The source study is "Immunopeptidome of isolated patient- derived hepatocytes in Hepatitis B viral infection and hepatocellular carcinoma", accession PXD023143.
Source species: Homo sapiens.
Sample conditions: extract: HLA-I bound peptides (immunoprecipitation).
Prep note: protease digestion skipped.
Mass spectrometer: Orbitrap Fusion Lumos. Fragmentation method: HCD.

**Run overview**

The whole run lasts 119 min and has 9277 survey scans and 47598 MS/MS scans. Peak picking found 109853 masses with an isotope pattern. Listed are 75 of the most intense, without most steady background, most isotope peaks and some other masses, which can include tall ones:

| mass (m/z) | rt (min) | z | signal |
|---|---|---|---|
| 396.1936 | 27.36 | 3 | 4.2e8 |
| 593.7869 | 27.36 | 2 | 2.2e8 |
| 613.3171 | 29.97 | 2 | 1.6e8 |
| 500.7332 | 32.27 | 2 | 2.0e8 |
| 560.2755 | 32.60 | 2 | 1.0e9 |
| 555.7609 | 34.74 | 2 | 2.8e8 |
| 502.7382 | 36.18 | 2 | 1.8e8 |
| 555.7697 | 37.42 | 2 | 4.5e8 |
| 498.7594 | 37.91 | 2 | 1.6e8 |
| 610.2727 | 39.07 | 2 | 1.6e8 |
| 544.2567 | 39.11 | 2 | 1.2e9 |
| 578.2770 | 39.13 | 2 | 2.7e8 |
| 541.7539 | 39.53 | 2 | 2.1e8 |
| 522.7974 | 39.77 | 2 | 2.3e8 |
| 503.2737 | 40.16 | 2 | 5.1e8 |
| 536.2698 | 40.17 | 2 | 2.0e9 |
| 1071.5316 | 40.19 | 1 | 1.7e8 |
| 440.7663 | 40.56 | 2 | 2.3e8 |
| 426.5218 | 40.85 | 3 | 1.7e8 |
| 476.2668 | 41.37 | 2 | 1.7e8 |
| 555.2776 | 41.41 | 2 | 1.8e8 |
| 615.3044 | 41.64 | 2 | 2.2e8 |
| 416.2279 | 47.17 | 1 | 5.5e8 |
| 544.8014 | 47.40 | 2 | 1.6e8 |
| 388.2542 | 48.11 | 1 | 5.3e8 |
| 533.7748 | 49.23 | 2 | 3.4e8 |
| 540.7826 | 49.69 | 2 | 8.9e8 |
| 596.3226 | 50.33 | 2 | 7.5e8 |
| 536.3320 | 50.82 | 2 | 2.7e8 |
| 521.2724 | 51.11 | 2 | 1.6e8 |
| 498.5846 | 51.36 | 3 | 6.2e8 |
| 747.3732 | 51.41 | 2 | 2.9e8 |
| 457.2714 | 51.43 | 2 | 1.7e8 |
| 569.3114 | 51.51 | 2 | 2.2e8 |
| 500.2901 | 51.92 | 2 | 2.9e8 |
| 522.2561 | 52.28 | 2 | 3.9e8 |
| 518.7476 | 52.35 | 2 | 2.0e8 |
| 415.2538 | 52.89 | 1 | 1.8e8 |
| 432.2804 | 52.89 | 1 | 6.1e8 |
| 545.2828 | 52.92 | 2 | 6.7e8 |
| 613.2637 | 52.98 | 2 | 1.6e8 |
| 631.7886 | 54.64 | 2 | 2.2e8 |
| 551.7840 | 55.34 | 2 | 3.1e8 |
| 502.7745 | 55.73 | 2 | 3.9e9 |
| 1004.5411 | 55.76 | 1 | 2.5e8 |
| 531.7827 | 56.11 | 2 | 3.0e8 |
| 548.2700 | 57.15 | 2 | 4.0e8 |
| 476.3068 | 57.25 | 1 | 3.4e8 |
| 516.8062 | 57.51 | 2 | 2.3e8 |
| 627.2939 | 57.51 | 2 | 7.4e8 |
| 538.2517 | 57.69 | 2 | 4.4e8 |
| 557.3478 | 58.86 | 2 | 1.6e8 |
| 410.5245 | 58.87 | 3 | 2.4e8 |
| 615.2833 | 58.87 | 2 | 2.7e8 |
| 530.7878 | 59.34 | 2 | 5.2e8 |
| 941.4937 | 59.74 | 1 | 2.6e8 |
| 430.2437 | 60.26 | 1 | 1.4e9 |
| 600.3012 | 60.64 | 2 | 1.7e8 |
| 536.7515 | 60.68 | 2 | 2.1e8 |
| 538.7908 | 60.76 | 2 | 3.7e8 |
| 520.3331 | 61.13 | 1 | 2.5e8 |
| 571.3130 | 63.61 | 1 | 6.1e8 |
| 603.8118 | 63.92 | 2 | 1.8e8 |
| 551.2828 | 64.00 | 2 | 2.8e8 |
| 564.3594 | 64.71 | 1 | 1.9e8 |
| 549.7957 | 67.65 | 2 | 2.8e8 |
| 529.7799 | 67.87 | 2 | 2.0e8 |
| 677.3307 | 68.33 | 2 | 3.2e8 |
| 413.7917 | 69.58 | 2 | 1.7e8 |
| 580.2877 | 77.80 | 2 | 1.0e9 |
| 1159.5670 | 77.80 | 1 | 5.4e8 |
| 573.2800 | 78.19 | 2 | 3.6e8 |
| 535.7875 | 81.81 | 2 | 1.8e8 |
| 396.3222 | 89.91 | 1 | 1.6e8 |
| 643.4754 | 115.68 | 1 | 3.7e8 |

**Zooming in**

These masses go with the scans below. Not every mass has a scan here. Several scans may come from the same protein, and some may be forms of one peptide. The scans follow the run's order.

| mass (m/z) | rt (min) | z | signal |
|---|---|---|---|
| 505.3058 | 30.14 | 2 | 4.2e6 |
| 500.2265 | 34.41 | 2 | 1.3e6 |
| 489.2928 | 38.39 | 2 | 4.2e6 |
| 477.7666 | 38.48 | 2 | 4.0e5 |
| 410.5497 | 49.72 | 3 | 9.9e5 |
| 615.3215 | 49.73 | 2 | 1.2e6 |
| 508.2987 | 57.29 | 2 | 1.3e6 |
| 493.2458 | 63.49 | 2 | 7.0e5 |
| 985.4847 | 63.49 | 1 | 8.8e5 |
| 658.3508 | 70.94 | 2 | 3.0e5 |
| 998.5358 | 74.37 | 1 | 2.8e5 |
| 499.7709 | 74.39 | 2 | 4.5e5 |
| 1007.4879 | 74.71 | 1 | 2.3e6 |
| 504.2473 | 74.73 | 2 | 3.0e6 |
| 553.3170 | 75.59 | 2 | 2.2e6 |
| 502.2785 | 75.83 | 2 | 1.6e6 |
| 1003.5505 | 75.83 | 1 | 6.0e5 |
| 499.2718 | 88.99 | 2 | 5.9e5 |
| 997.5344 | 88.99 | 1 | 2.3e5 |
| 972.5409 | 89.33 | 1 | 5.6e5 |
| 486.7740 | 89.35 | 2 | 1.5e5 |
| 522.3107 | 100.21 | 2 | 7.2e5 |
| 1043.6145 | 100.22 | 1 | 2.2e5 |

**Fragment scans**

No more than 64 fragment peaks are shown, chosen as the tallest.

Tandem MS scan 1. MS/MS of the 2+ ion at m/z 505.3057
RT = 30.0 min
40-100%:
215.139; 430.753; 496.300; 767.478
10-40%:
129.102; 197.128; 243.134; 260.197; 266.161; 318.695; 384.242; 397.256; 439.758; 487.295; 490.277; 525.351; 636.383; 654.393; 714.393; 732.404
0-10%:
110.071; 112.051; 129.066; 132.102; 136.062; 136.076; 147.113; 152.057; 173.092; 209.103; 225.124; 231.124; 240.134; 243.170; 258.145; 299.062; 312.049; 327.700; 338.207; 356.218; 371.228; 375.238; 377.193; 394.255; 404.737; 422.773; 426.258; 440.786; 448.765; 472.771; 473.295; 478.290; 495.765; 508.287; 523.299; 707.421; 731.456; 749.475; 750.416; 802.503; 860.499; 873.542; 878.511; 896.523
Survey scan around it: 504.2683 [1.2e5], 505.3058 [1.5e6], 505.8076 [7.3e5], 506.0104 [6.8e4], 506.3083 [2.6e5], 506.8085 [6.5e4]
Explained peaks: 132.102 y1 +L; 260.197 y2 +K; 397.256 y3 +H; 525.351 y4 +K; 654.393 y5 +E; 327.700 y5(2+); 767.478 y6 +L; 384.242 y6(2+); 440.786 y7(2+) +I; 243.134 b2 +EI; 356.218 b3 +L; 750.416 b6 +EKH; 878.511 b7 +K; 439.758 b7(2+); 243.170 y2-17; 636.383 y5-18; 318.695 y5-18(2+); 375.238 y6-18(2+); 225.124 b2-18; 338.207 b3-18; 732.404 b6-18; 860.499 b7-18; 430.753 b7-18(2+); 215.139 a2; 496.300 prec-18(2+); 240.134 internal-EK-18; 258.145 internal-EK; 266.161 internal-KH; 371.228 internal-LEK; 394.255 internal-KHK; 508.287 internal-LEKH; 523.299 internal-EKHK; 110.071 immonium H
Potential peptides: {"EILEKHKL": "probable, 95%"}
Protein: Tetratricopeptide repeat protein 17 (TTC17, Q96AE7)

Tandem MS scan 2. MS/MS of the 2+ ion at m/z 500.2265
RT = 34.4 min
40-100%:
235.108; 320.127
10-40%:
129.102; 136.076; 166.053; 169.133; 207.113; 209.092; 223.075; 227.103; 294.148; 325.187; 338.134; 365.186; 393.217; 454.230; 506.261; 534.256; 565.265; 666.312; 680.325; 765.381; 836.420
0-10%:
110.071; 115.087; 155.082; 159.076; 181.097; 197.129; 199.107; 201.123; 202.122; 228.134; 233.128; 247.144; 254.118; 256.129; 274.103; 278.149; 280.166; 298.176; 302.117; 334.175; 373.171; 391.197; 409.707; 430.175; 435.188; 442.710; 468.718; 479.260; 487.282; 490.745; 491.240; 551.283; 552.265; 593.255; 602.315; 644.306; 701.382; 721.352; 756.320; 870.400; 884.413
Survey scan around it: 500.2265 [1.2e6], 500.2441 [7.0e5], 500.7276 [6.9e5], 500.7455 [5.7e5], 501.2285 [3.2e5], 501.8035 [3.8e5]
Explained peaks: 166.053 y1 +M(+15.99); 223.075 y2 +G; 320.127 y3 +P; 644.306 y6 +PVQ; 870.400 y8 +PE; 227.103 b2 +EP; 552.265 b5 +EPV; 680.325 b6 +Q; 159.076 y2-64; 256.129 y3-64; 302.117 y3-18; 430.175 y4-18; 756.320 y7-17; 209.092 b2-18; 338.134 b3-18; 435.188 b4-18; 534.256 b5-18; 199.107 a2; 325.187 internal-PVQ; 454.230 internal-EPVQ; 479.260 internal-PVQPG; 551.283 internal-PEPVQ
Potential peptides: {"EPEPVQPGM(+15.99)": "secure, 99%"}
Protein: E3 ubiquitin-protein ligase TRIM35 (TRIM35, Q9UPQ4)
Another precursor seems to contribute: YAVTGDVKM(+15.99), charge 2, m/z 500.24; its peaks: 235.108 b2; 294.148 y2; 334.175 b3; 393.217 y3; 565.265 y5; 666.312 y6; 765.381 y7; 836.420 y8

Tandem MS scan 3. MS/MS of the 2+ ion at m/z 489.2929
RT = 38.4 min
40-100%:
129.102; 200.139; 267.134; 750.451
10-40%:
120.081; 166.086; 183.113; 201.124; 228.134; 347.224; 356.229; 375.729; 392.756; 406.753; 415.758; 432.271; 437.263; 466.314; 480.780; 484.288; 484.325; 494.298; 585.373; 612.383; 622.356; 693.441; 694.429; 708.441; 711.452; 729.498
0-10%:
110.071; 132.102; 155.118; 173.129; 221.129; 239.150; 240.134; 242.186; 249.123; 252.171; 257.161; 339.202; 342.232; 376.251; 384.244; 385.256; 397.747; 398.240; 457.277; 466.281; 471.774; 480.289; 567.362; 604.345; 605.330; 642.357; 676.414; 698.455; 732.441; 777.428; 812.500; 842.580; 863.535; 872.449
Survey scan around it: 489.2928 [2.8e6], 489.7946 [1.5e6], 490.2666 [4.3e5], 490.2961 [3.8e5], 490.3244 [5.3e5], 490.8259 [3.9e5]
Explained peaks: 166.086 y1 +F; 267.134 y2 +T; 494.298 y4 +KV; 622.356 y5 +Q; 750.451 y6 +K; 375.729 y6(2+); 863.535 y7 +L; 432.271 y7(2+); 228.134 b2 +NL; 356.229 b3 +K; 484.288 b4 +Q; 612.383 b5 +K; 711.452 b6 +V; 812.500 b7 +T; 406.753 b7(2+); 249.123 y2-18; 604.345 y5-18; 605.330 y5-17; 732.441 y6-18; 339.202 b3-17; 466.281 b4-18; 693.441 b6-18; 694.429 b6-17; 347.224 b6-18(2+); 397.747 b7-18(2+); 398.240 b7-17(2+); 200.139 a2; 480.289 prec-18(2+); 480.780 prec-17(2+); 173.129 internal-VT-28; 183.113 internal-VT-18; 201.124 internal-VT; 242.186 internal-LK; 257.161 internal-KQ; 385.256 internal-KQK; 457.277 internal-QKVT; 484.325 internal-KQKV; 120.081 immonium F
Potential peptides: {"NLKQKVTF": "probable, 95%"}
Protein: HEAT repeat-containing protein 1 (HEATR1, Q9H583)

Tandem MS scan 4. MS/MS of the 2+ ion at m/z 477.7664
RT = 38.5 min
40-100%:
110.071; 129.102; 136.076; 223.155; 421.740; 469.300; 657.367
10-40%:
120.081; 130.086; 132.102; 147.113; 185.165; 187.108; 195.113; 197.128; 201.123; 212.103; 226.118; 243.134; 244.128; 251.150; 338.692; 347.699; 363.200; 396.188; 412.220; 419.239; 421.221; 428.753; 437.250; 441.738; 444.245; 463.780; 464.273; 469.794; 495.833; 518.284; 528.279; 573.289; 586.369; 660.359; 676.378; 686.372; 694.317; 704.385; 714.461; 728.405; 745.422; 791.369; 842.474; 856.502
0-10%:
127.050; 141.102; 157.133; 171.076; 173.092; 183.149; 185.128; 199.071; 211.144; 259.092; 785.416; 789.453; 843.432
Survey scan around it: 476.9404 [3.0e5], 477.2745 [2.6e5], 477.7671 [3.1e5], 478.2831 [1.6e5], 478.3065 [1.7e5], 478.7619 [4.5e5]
Explained peaks: 132.102 y1 +L; 518.284 y4 +KEE; 704.385 y6 +SV; 251.150 b2 +HI; 437.250 b4 +SV; 347.699 b6(2+) +KE; 412.220 b7(2+) +E; 243.134 y2-18; 686.372 y6-18; 419.239 b4-18; 676.378 b6-18; 338.692 b6-18(2+); 223.155 a2; 444.245 internal-SVKE; 110.071 immonium H
Potential peptides: {"HISVKEEL": "probable, 95%"}
Protein: E3 ubiquitin-protein ligase TRIM35 (TRIM35, Q9UPQ4)

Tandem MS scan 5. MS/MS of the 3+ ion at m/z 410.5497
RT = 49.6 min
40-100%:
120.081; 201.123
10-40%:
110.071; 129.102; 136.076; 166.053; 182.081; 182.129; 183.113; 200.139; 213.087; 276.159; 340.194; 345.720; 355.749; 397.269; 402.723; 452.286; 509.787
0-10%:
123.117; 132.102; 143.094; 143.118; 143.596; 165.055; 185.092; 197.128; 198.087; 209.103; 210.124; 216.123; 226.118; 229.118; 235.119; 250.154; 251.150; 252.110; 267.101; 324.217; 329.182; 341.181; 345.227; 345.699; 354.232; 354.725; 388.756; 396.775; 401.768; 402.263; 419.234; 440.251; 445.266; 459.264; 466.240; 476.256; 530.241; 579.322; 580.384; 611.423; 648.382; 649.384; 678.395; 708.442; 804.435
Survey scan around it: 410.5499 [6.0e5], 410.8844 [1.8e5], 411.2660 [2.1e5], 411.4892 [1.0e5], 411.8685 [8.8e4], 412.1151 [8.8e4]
Explained peaks: 166.053 y1 +M(+15.99); 530.241 y4 +HNI; 419.234 b7(2+); 476.256 b8(2+) +N; 329.182 y3-64; 466.240 y4-64; 579.322 y5-64; 678.395 y6-64; 341.181 internal-PDK; 440.251 internal-PDKV; 110.071 immonium H; 120.081 immonium F
Potential peptides: {"FPDKVLHNIM(+15.99)": "probable, 90%"}
Protein: HEAT repeat-containing protein 1 (HEATR1, Q9H583)

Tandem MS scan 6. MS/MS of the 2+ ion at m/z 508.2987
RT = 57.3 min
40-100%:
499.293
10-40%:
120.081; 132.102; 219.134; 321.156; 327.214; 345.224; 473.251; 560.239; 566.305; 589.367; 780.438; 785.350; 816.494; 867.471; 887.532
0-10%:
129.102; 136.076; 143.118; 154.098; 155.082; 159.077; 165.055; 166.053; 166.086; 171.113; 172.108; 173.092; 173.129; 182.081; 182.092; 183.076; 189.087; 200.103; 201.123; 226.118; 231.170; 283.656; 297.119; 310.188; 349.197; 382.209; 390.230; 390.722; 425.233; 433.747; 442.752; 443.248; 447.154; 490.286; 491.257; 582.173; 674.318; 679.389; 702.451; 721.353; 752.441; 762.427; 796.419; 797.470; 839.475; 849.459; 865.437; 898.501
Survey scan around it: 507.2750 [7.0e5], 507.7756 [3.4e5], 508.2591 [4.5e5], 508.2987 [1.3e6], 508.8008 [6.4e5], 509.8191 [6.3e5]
Explained peaks: 132.102 y1 +L; 219.134 y2 +S; 589.367 y5 +RLT; 702.451 y6 +I; 816.494 y7 +N; 887.532 y8 +A; 200.103 b2 +QA; 797.470 b7; 442.752 b8(2+) +S; 201.123 y2-18; 182.092 b2-18; 183.076 b2-17; 297.119 b3-17; 566.305 b5-17; 283.656 b5-17(2+); 679.389 b6-17; 780.438 b7-17; 390.230 b7-18(2+); 390.722 b7-17(2+); 867.471 b8-17; 433.747 b8-18(2+); 172.108 a2; 499.293 prec-18(2+); 189.087 internal-TS
Potential peptides: {"QANIRLTSL": "secure, 99%"}
Protein: HEAT repeat-containing protein 1 (HEATR1, Q9H583)

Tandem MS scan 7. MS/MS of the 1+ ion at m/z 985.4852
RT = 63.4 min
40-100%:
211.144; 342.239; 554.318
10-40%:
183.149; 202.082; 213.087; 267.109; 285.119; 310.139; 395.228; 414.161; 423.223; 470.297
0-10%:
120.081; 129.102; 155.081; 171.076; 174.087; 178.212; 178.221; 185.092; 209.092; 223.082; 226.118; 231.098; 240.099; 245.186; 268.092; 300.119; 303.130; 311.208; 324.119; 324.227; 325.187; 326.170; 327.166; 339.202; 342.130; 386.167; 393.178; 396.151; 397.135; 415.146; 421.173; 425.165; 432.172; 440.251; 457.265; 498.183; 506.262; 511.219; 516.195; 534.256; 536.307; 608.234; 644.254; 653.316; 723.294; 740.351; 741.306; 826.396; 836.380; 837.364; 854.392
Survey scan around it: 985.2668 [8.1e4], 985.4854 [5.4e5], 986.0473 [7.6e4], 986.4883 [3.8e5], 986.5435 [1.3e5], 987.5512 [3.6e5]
Explained peaks: 245.186 y2 +LL; 342.239 y3 +P; 457.265 y4 +D; 554.318 y5 +P; 202.082 b2 +NS; 303.130 b3 +T; 432.172 b4 +E; 644.254 b6 +PD; 741.306 b7 +P; 854.392 b8 +L; 324.227 y3-18; 536.307 y5-18; 414.161 b4-18; 415.146 b4-17; 511.219 b5-18; 723.294 b7-18; 836.380 b8-18; 837.364 b8-17; 174.087 a2; 826.396 a8; 183.149 internal-PL-28; 185.092 internal-PD-28; 211.144 internal-PL; 213.087 internal-PD; 231.098 internal-TE; 310.139 internal-PDP; 324.119 internal-EPD-18; 326.170 internal-DPL; 342.130 internal-EPD; 423.223 internal-PDPL
Potential peptides: {"NSTEPDPLL": "secure, 99%"}
Protein: Serine/threonine-protein phosphatase 6 regulatory subunit 3 (PPP6R3, Q5H9R7)

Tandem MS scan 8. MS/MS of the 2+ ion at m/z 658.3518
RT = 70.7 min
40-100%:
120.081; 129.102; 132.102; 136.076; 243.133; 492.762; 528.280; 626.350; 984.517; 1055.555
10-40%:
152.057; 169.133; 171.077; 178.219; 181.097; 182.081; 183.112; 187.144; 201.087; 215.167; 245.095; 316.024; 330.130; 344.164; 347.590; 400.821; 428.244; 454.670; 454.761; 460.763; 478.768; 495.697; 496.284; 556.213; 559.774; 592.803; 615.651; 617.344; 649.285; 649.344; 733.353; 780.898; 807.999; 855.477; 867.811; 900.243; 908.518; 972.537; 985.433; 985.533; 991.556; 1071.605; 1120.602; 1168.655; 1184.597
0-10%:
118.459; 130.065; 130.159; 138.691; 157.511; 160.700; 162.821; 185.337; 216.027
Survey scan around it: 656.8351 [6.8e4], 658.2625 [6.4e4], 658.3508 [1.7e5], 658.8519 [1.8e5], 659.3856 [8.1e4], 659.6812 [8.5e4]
Explained peaks: 132.102 y1 +L; 972.537 y8; 1071.605 y9 +V; 1168.655 y10 +P; 245.095 b2 +M(+15.99)P; 344.164 b3 +V; 855.477 b7; 428.244 b7(2+); 984.517 b8 +E; 492.762 b8(2+); 1055.555 b9 +A; 528.280 b9(2+); 1184.597 b10 +E; 592.803 b10(2+); 243.133 y2-18; 181.097 b2-64; 991.556 b9-64; 1120.602 b10-64; 626.350 prec-64(2+); 649.344 prec-18(2+); 330.130 internal-EAE
Potential peptides: {"M(+15.99)PVERILEAEL": "secure, 99%"}
Protein: Retinoic acid receptor RXR-alpha (RXRA, P19793) (or a close relative)

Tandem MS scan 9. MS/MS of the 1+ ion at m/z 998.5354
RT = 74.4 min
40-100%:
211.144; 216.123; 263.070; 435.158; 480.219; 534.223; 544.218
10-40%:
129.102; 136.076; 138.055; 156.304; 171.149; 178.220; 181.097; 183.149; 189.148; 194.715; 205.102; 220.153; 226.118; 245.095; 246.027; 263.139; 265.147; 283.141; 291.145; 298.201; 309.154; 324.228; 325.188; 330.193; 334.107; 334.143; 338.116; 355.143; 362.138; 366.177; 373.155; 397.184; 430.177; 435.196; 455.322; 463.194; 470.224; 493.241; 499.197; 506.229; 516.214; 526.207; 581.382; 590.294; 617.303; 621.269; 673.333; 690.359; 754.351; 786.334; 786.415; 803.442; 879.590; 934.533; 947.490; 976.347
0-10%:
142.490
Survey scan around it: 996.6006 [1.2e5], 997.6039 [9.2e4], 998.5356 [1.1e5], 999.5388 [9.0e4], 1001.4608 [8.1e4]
Explained peaks: 455.322 y4; 245.095 b2 +M(+15.99)P; 373.155 b3 +Q; 430.177 b4 +G; 544.218 b5 +N; 754.351 b7 +PL; 181.097 b2-64; 309.154 b3-64; 366.177 b4-64; 480.219 b5-64; 526.207 b5-18; 690.359 b7-64; 803.442 b8-64; 934.533 prec-64
Potential peptides: {"M(+15.99)PQGNPLLL": "probable, 90%"}
Protein: Sorting nexin-8 (SNX8, Q9Y5X2)

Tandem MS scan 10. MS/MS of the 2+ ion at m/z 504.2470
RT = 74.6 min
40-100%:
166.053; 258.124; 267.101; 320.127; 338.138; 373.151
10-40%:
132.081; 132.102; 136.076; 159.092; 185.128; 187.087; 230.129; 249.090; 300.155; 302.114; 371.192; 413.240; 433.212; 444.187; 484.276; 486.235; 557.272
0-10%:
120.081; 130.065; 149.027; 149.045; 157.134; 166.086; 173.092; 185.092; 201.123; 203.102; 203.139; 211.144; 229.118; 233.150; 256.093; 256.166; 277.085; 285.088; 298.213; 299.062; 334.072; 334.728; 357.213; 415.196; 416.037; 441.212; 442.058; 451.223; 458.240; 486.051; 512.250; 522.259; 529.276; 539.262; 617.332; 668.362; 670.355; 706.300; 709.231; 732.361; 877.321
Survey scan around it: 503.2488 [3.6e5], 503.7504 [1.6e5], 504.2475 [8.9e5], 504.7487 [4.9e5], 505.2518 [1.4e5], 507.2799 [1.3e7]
Explained peaks: 166.053 y1 +M(+15.99); 267.101 y2 +T; 338.138 y3 +A; 451.223 y4 +I; 522.259 y5 +A; 258.124 b2 +AW; 373.151 b3 +D; 486.235 b4 +I; 557.272 b5 +A; 670.355 b6 +I; 203.102 y2-64; 249.090 y2-18; 320.127 y3-18; 433.212 y4-18; 617.332 y6-18; 732.361 y7-18; 539.262 b5-18; 230.129 a2; 458.240 a4; 529.276 a5; 157.134 internal-IA-28; 173.092 internal-AT; 185.128 internal-IA; 201.123 internal-DI-28; 229.118 internal-DI; 256.166 internal-AIA; 298.213 internal-IAI; 300.155 internal-DIA; 302.114 internal-WD; 357.213 internal-AIAT; 413.240 internal-DIAI; 415.196 internal-WDI; 159.092 immonium W
Potential peptides: {"AWDIAIATM(+15.99)": "secure, 99%"}
Protein: Peptidyl-prolyl cis-trans isomerase FKBP4 (FKBP4, Q02790)

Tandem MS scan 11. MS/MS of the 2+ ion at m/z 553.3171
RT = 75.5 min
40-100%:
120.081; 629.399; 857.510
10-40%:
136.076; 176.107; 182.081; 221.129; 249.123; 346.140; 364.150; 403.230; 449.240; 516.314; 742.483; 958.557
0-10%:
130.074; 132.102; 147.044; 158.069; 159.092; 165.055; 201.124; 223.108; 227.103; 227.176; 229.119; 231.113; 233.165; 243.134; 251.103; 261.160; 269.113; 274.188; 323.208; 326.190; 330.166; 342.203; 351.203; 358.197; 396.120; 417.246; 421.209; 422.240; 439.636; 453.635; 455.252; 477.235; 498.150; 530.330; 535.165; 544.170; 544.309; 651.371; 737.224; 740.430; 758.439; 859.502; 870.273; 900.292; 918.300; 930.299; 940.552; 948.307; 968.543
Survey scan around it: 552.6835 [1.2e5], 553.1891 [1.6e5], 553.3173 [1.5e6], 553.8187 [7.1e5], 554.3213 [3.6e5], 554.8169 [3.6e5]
Explained peaks: 274.188 y2 +RV; 403.230 y3 +E; 516.314 y4 +L; 629.399 y5 +L; 742.483 y6 +I; 857.510 y7 +D; 958.557 y8 +T; 249.123 b2 +FT; 364.150 b3 +D; 477.235 b4 +I; 940.552 y8-18; 231.113 b2-18; 346.140 b3-18; 221.129 a2; 449.240 a4; 544.309 prec-18(2+); 201.124 internal-DI-28; 227.176 internal-IL; 229.119 internal-DI; 243.134 internal-LE; 330.166 internal-TDI; 342.203 internal-DIL; 120.081 immonium F
Potential peptides: {"FTDILLERV": "secure, 99%"}
Protein: Glutamate receptor 3 (GRIA3, P42263)

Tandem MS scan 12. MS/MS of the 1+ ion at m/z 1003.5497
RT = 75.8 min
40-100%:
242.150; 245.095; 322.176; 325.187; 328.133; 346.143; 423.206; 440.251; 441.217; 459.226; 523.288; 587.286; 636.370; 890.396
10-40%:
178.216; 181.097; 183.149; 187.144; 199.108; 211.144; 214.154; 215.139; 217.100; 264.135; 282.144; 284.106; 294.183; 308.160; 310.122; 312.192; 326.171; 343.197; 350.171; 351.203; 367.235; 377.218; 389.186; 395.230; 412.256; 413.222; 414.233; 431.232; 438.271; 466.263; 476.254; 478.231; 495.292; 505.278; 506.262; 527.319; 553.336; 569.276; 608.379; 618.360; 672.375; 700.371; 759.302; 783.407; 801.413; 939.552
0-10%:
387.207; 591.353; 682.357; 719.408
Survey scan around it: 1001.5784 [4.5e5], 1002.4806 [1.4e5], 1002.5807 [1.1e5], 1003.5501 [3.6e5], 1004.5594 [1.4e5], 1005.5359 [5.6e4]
Explained peaks: 245.095 b2 +M(+15.99)P; 346.143 b3 +T; 459.226 b4 +I; 587.286 b5 +Q; 700.371 b6 +I; 801.413 b7 +T; 527.319 y5-18; 181.097 b2-64; 282.144 b3-64; 395.230 b4-64; 441.217 b4-18; 523.288 b5-64; 569.276 b5-18; 636.370 b6-64; 682.357 b6-18; 783.407 b7-18; 217.100 a2; 431.232 a4; 672.375 a6; 939.552 prec-64; 294.183 internal-PTI-18; 312.192 internal-PTI; 325.187 internal-TIQ-18; 343.197 internal-TIQ; 414.233 internal-QITA; 440.251 internal-PTIQ; 553.336 internal-PTIQI
Potential peptides: {"M(+15.99)PTIQITAL": "secure, 99%"}
Protein: HEAT repeat-containing protein 1 (HEATR1, Q9H583)

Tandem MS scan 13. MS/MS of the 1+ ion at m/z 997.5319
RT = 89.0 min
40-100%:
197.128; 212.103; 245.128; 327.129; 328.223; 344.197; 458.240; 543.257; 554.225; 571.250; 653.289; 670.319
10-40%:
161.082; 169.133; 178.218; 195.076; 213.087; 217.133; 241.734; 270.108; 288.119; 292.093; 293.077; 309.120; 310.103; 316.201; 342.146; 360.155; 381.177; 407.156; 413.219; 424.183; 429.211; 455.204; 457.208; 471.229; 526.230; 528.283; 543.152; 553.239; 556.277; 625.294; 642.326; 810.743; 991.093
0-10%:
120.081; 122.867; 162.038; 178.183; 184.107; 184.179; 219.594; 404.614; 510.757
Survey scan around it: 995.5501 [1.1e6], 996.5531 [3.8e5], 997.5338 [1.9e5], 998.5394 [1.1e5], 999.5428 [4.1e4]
Explained peaks: 328.223 y3 +PVL; 212.103 b2 +NP; 327.129 b3 +D; 424.183 b4 +P; 571.250 b5 +F; 670.319 b6 +V; 407.156 b4-17; 553.239 b5-18; 554.225 b5-17; 653.289 b6-17; 184.107 a2; 543.257 a5; 642.326 a6; 344.197 internal-PFV; 360.155 internal-DPF; 457.208 internal-PDPF; 556.277 internal-PDPFV; 120.081 immonium F
Potential peptides: {"NPDPFVPVL": "secure, 98%"}
Protein: HEAT repeat-containing protein 1 (HEATR1, Q9H583)

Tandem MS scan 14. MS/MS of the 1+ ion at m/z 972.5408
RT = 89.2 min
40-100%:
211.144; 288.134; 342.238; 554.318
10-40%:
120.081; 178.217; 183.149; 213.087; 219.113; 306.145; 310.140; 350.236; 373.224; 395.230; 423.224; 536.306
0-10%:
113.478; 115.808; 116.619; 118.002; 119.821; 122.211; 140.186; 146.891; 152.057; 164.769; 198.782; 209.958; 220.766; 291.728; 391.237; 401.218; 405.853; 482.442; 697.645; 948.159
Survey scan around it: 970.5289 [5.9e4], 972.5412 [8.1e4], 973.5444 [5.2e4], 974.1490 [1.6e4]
Explained peaks: 342.238 y3 +PIL; 554.318 y5 +PD; 219.113 b2 +FA; 306.145 b3 +S; 536.306 y5-18; 401.218 b4-18; 310.140 internal-PDP; 423.224 internal-LPDP; 120.081 immonium F
Potential peptides: {"FASLPDPIL": "probable, 90%"}
Protein: Solute carrier family 23 member 1 (SLC23A1, Q9UHI7)

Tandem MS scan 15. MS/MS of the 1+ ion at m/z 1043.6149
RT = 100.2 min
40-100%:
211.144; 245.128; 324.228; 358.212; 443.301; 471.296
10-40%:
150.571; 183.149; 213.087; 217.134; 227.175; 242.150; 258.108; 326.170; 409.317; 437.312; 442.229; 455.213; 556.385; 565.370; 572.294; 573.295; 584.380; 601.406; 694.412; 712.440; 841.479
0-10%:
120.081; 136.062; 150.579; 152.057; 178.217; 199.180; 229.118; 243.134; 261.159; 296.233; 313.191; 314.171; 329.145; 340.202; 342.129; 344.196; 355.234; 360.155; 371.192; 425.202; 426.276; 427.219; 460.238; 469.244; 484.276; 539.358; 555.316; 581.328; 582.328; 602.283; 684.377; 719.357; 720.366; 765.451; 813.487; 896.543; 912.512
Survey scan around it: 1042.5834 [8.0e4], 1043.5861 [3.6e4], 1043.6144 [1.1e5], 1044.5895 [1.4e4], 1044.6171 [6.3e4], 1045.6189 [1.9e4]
Explained peaks: 460.238 y4; 896.543 y8; 245.128 b2 +FP; 358.212 b3 +L; 471.296 b4 +L; 584.380 b5 +L; 712.440 b6 +Q; 841.479 b7 +E; 912.512 b8 +A; 314.171 y3-18; 442.229 y4-18; 555.316 y5-18; 217.134 a2; 443.301 a4; 556.385 a5; 813.487 a7; 324.228 internal-PLL; 329.145 internal-QEA; 355.234 internal-LLQ; 371.192 internal-LQE; 437.312 internal-PLLL; 484.276 internal-LLQE; 565.370 internal-PLLLQ; 694.412 internal-PLLLQE; 120.081 immonium F
Potential peptides: {"FPLLLQEAL": "secure, 99%"}
Protein: Kinesin-like protein KIFC3 (KIFC3, Q9BVG8)

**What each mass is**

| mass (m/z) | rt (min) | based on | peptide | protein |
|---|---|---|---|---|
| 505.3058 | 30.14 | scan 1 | EILEKHKL | TTC17 |
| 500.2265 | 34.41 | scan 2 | EPEPVQPGM(+15.99) | TRIM35 |
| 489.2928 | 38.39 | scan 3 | NLKQKVTF | HEATR1 |
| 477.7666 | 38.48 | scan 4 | HISVKEEL | TRIM35 |
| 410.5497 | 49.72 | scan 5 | FPDKVLHNIM(+15.99) | HEATR1 |
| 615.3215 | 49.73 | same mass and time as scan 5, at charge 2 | FPDKVLHNIM(+15.99) | HEATR1 |
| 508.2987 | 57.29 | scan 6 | QANIRLTSL | HEATR1 |
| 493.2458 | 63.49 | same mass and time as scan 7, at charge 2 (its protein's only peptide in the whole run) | NSTEPDPLL | PPP6R3 (rests on one peptide) |
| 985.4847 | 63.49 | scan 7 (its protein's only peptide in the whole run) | NSTEPDPLL | PPP6R3 (rests on one peptide) |
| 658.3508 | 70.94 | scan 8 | M(+15.99)PVERILEAEL | RXRA (or a close relative) |
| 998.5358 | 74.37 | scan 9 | M(+15.99)PQGNPLLL | SNX8 |
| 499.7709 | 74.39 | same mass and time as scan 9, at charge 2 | M(+15.99)PQGNPLLL | SNX8 |
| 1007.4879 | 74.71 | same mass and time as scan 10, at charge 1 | AWDIAIATM(+15.99) | FKBP4 |
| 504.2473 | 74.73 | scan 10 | AWDIAIATM(+15.99) | FKBP4 |
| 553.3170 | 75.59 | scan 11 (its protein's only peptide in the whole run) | FTDILLERV | GRIA3 (rests on one peptide) |
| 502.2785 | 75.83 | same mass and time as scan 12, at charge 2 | M(+15.99)PTIQITAL | HEATR1 |
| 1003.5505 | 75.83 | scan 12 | M(+15.99)PTIQITAL | HEATR1 |
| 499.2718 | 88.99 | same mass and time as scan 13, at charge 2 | NPDPFVPVL | HEATR1 |
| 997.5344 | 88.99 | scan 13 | NPDPFVPVL | HEATR1 |
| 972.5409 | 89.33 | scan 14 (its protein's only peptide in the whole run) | FASLPDPIL | SLC23A1 (rests on one peptide) |
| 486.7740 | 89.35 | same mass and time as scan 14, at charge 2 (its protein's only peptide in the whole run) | FASLPDPIL | SLC23A1 (rests on one peptide) |
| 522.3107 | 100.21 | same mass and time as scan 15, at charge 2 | FPLLLQEAL | KIFC3 |
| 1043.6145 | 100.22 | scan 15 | FPLLLQEAL | KIFC3 |

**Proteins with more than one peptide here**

- Scans 2 and 4: 2 peptides of E3 ubiquitin-protein ligase TRIM35 (TRIM35, Q9UPQ4). These scans cover residues 268-276 and 484-491 of its 493 residues.
- Scans 3, 5, 6, 12 and 13: 5 peptides of HEAT repeat-containing protein 1 (HEATR1, Q9H583). These scans cover residues 697-704, 1099-1107, 1315-1324, 1685-1693 and 1801-1809 of its 2144 residues.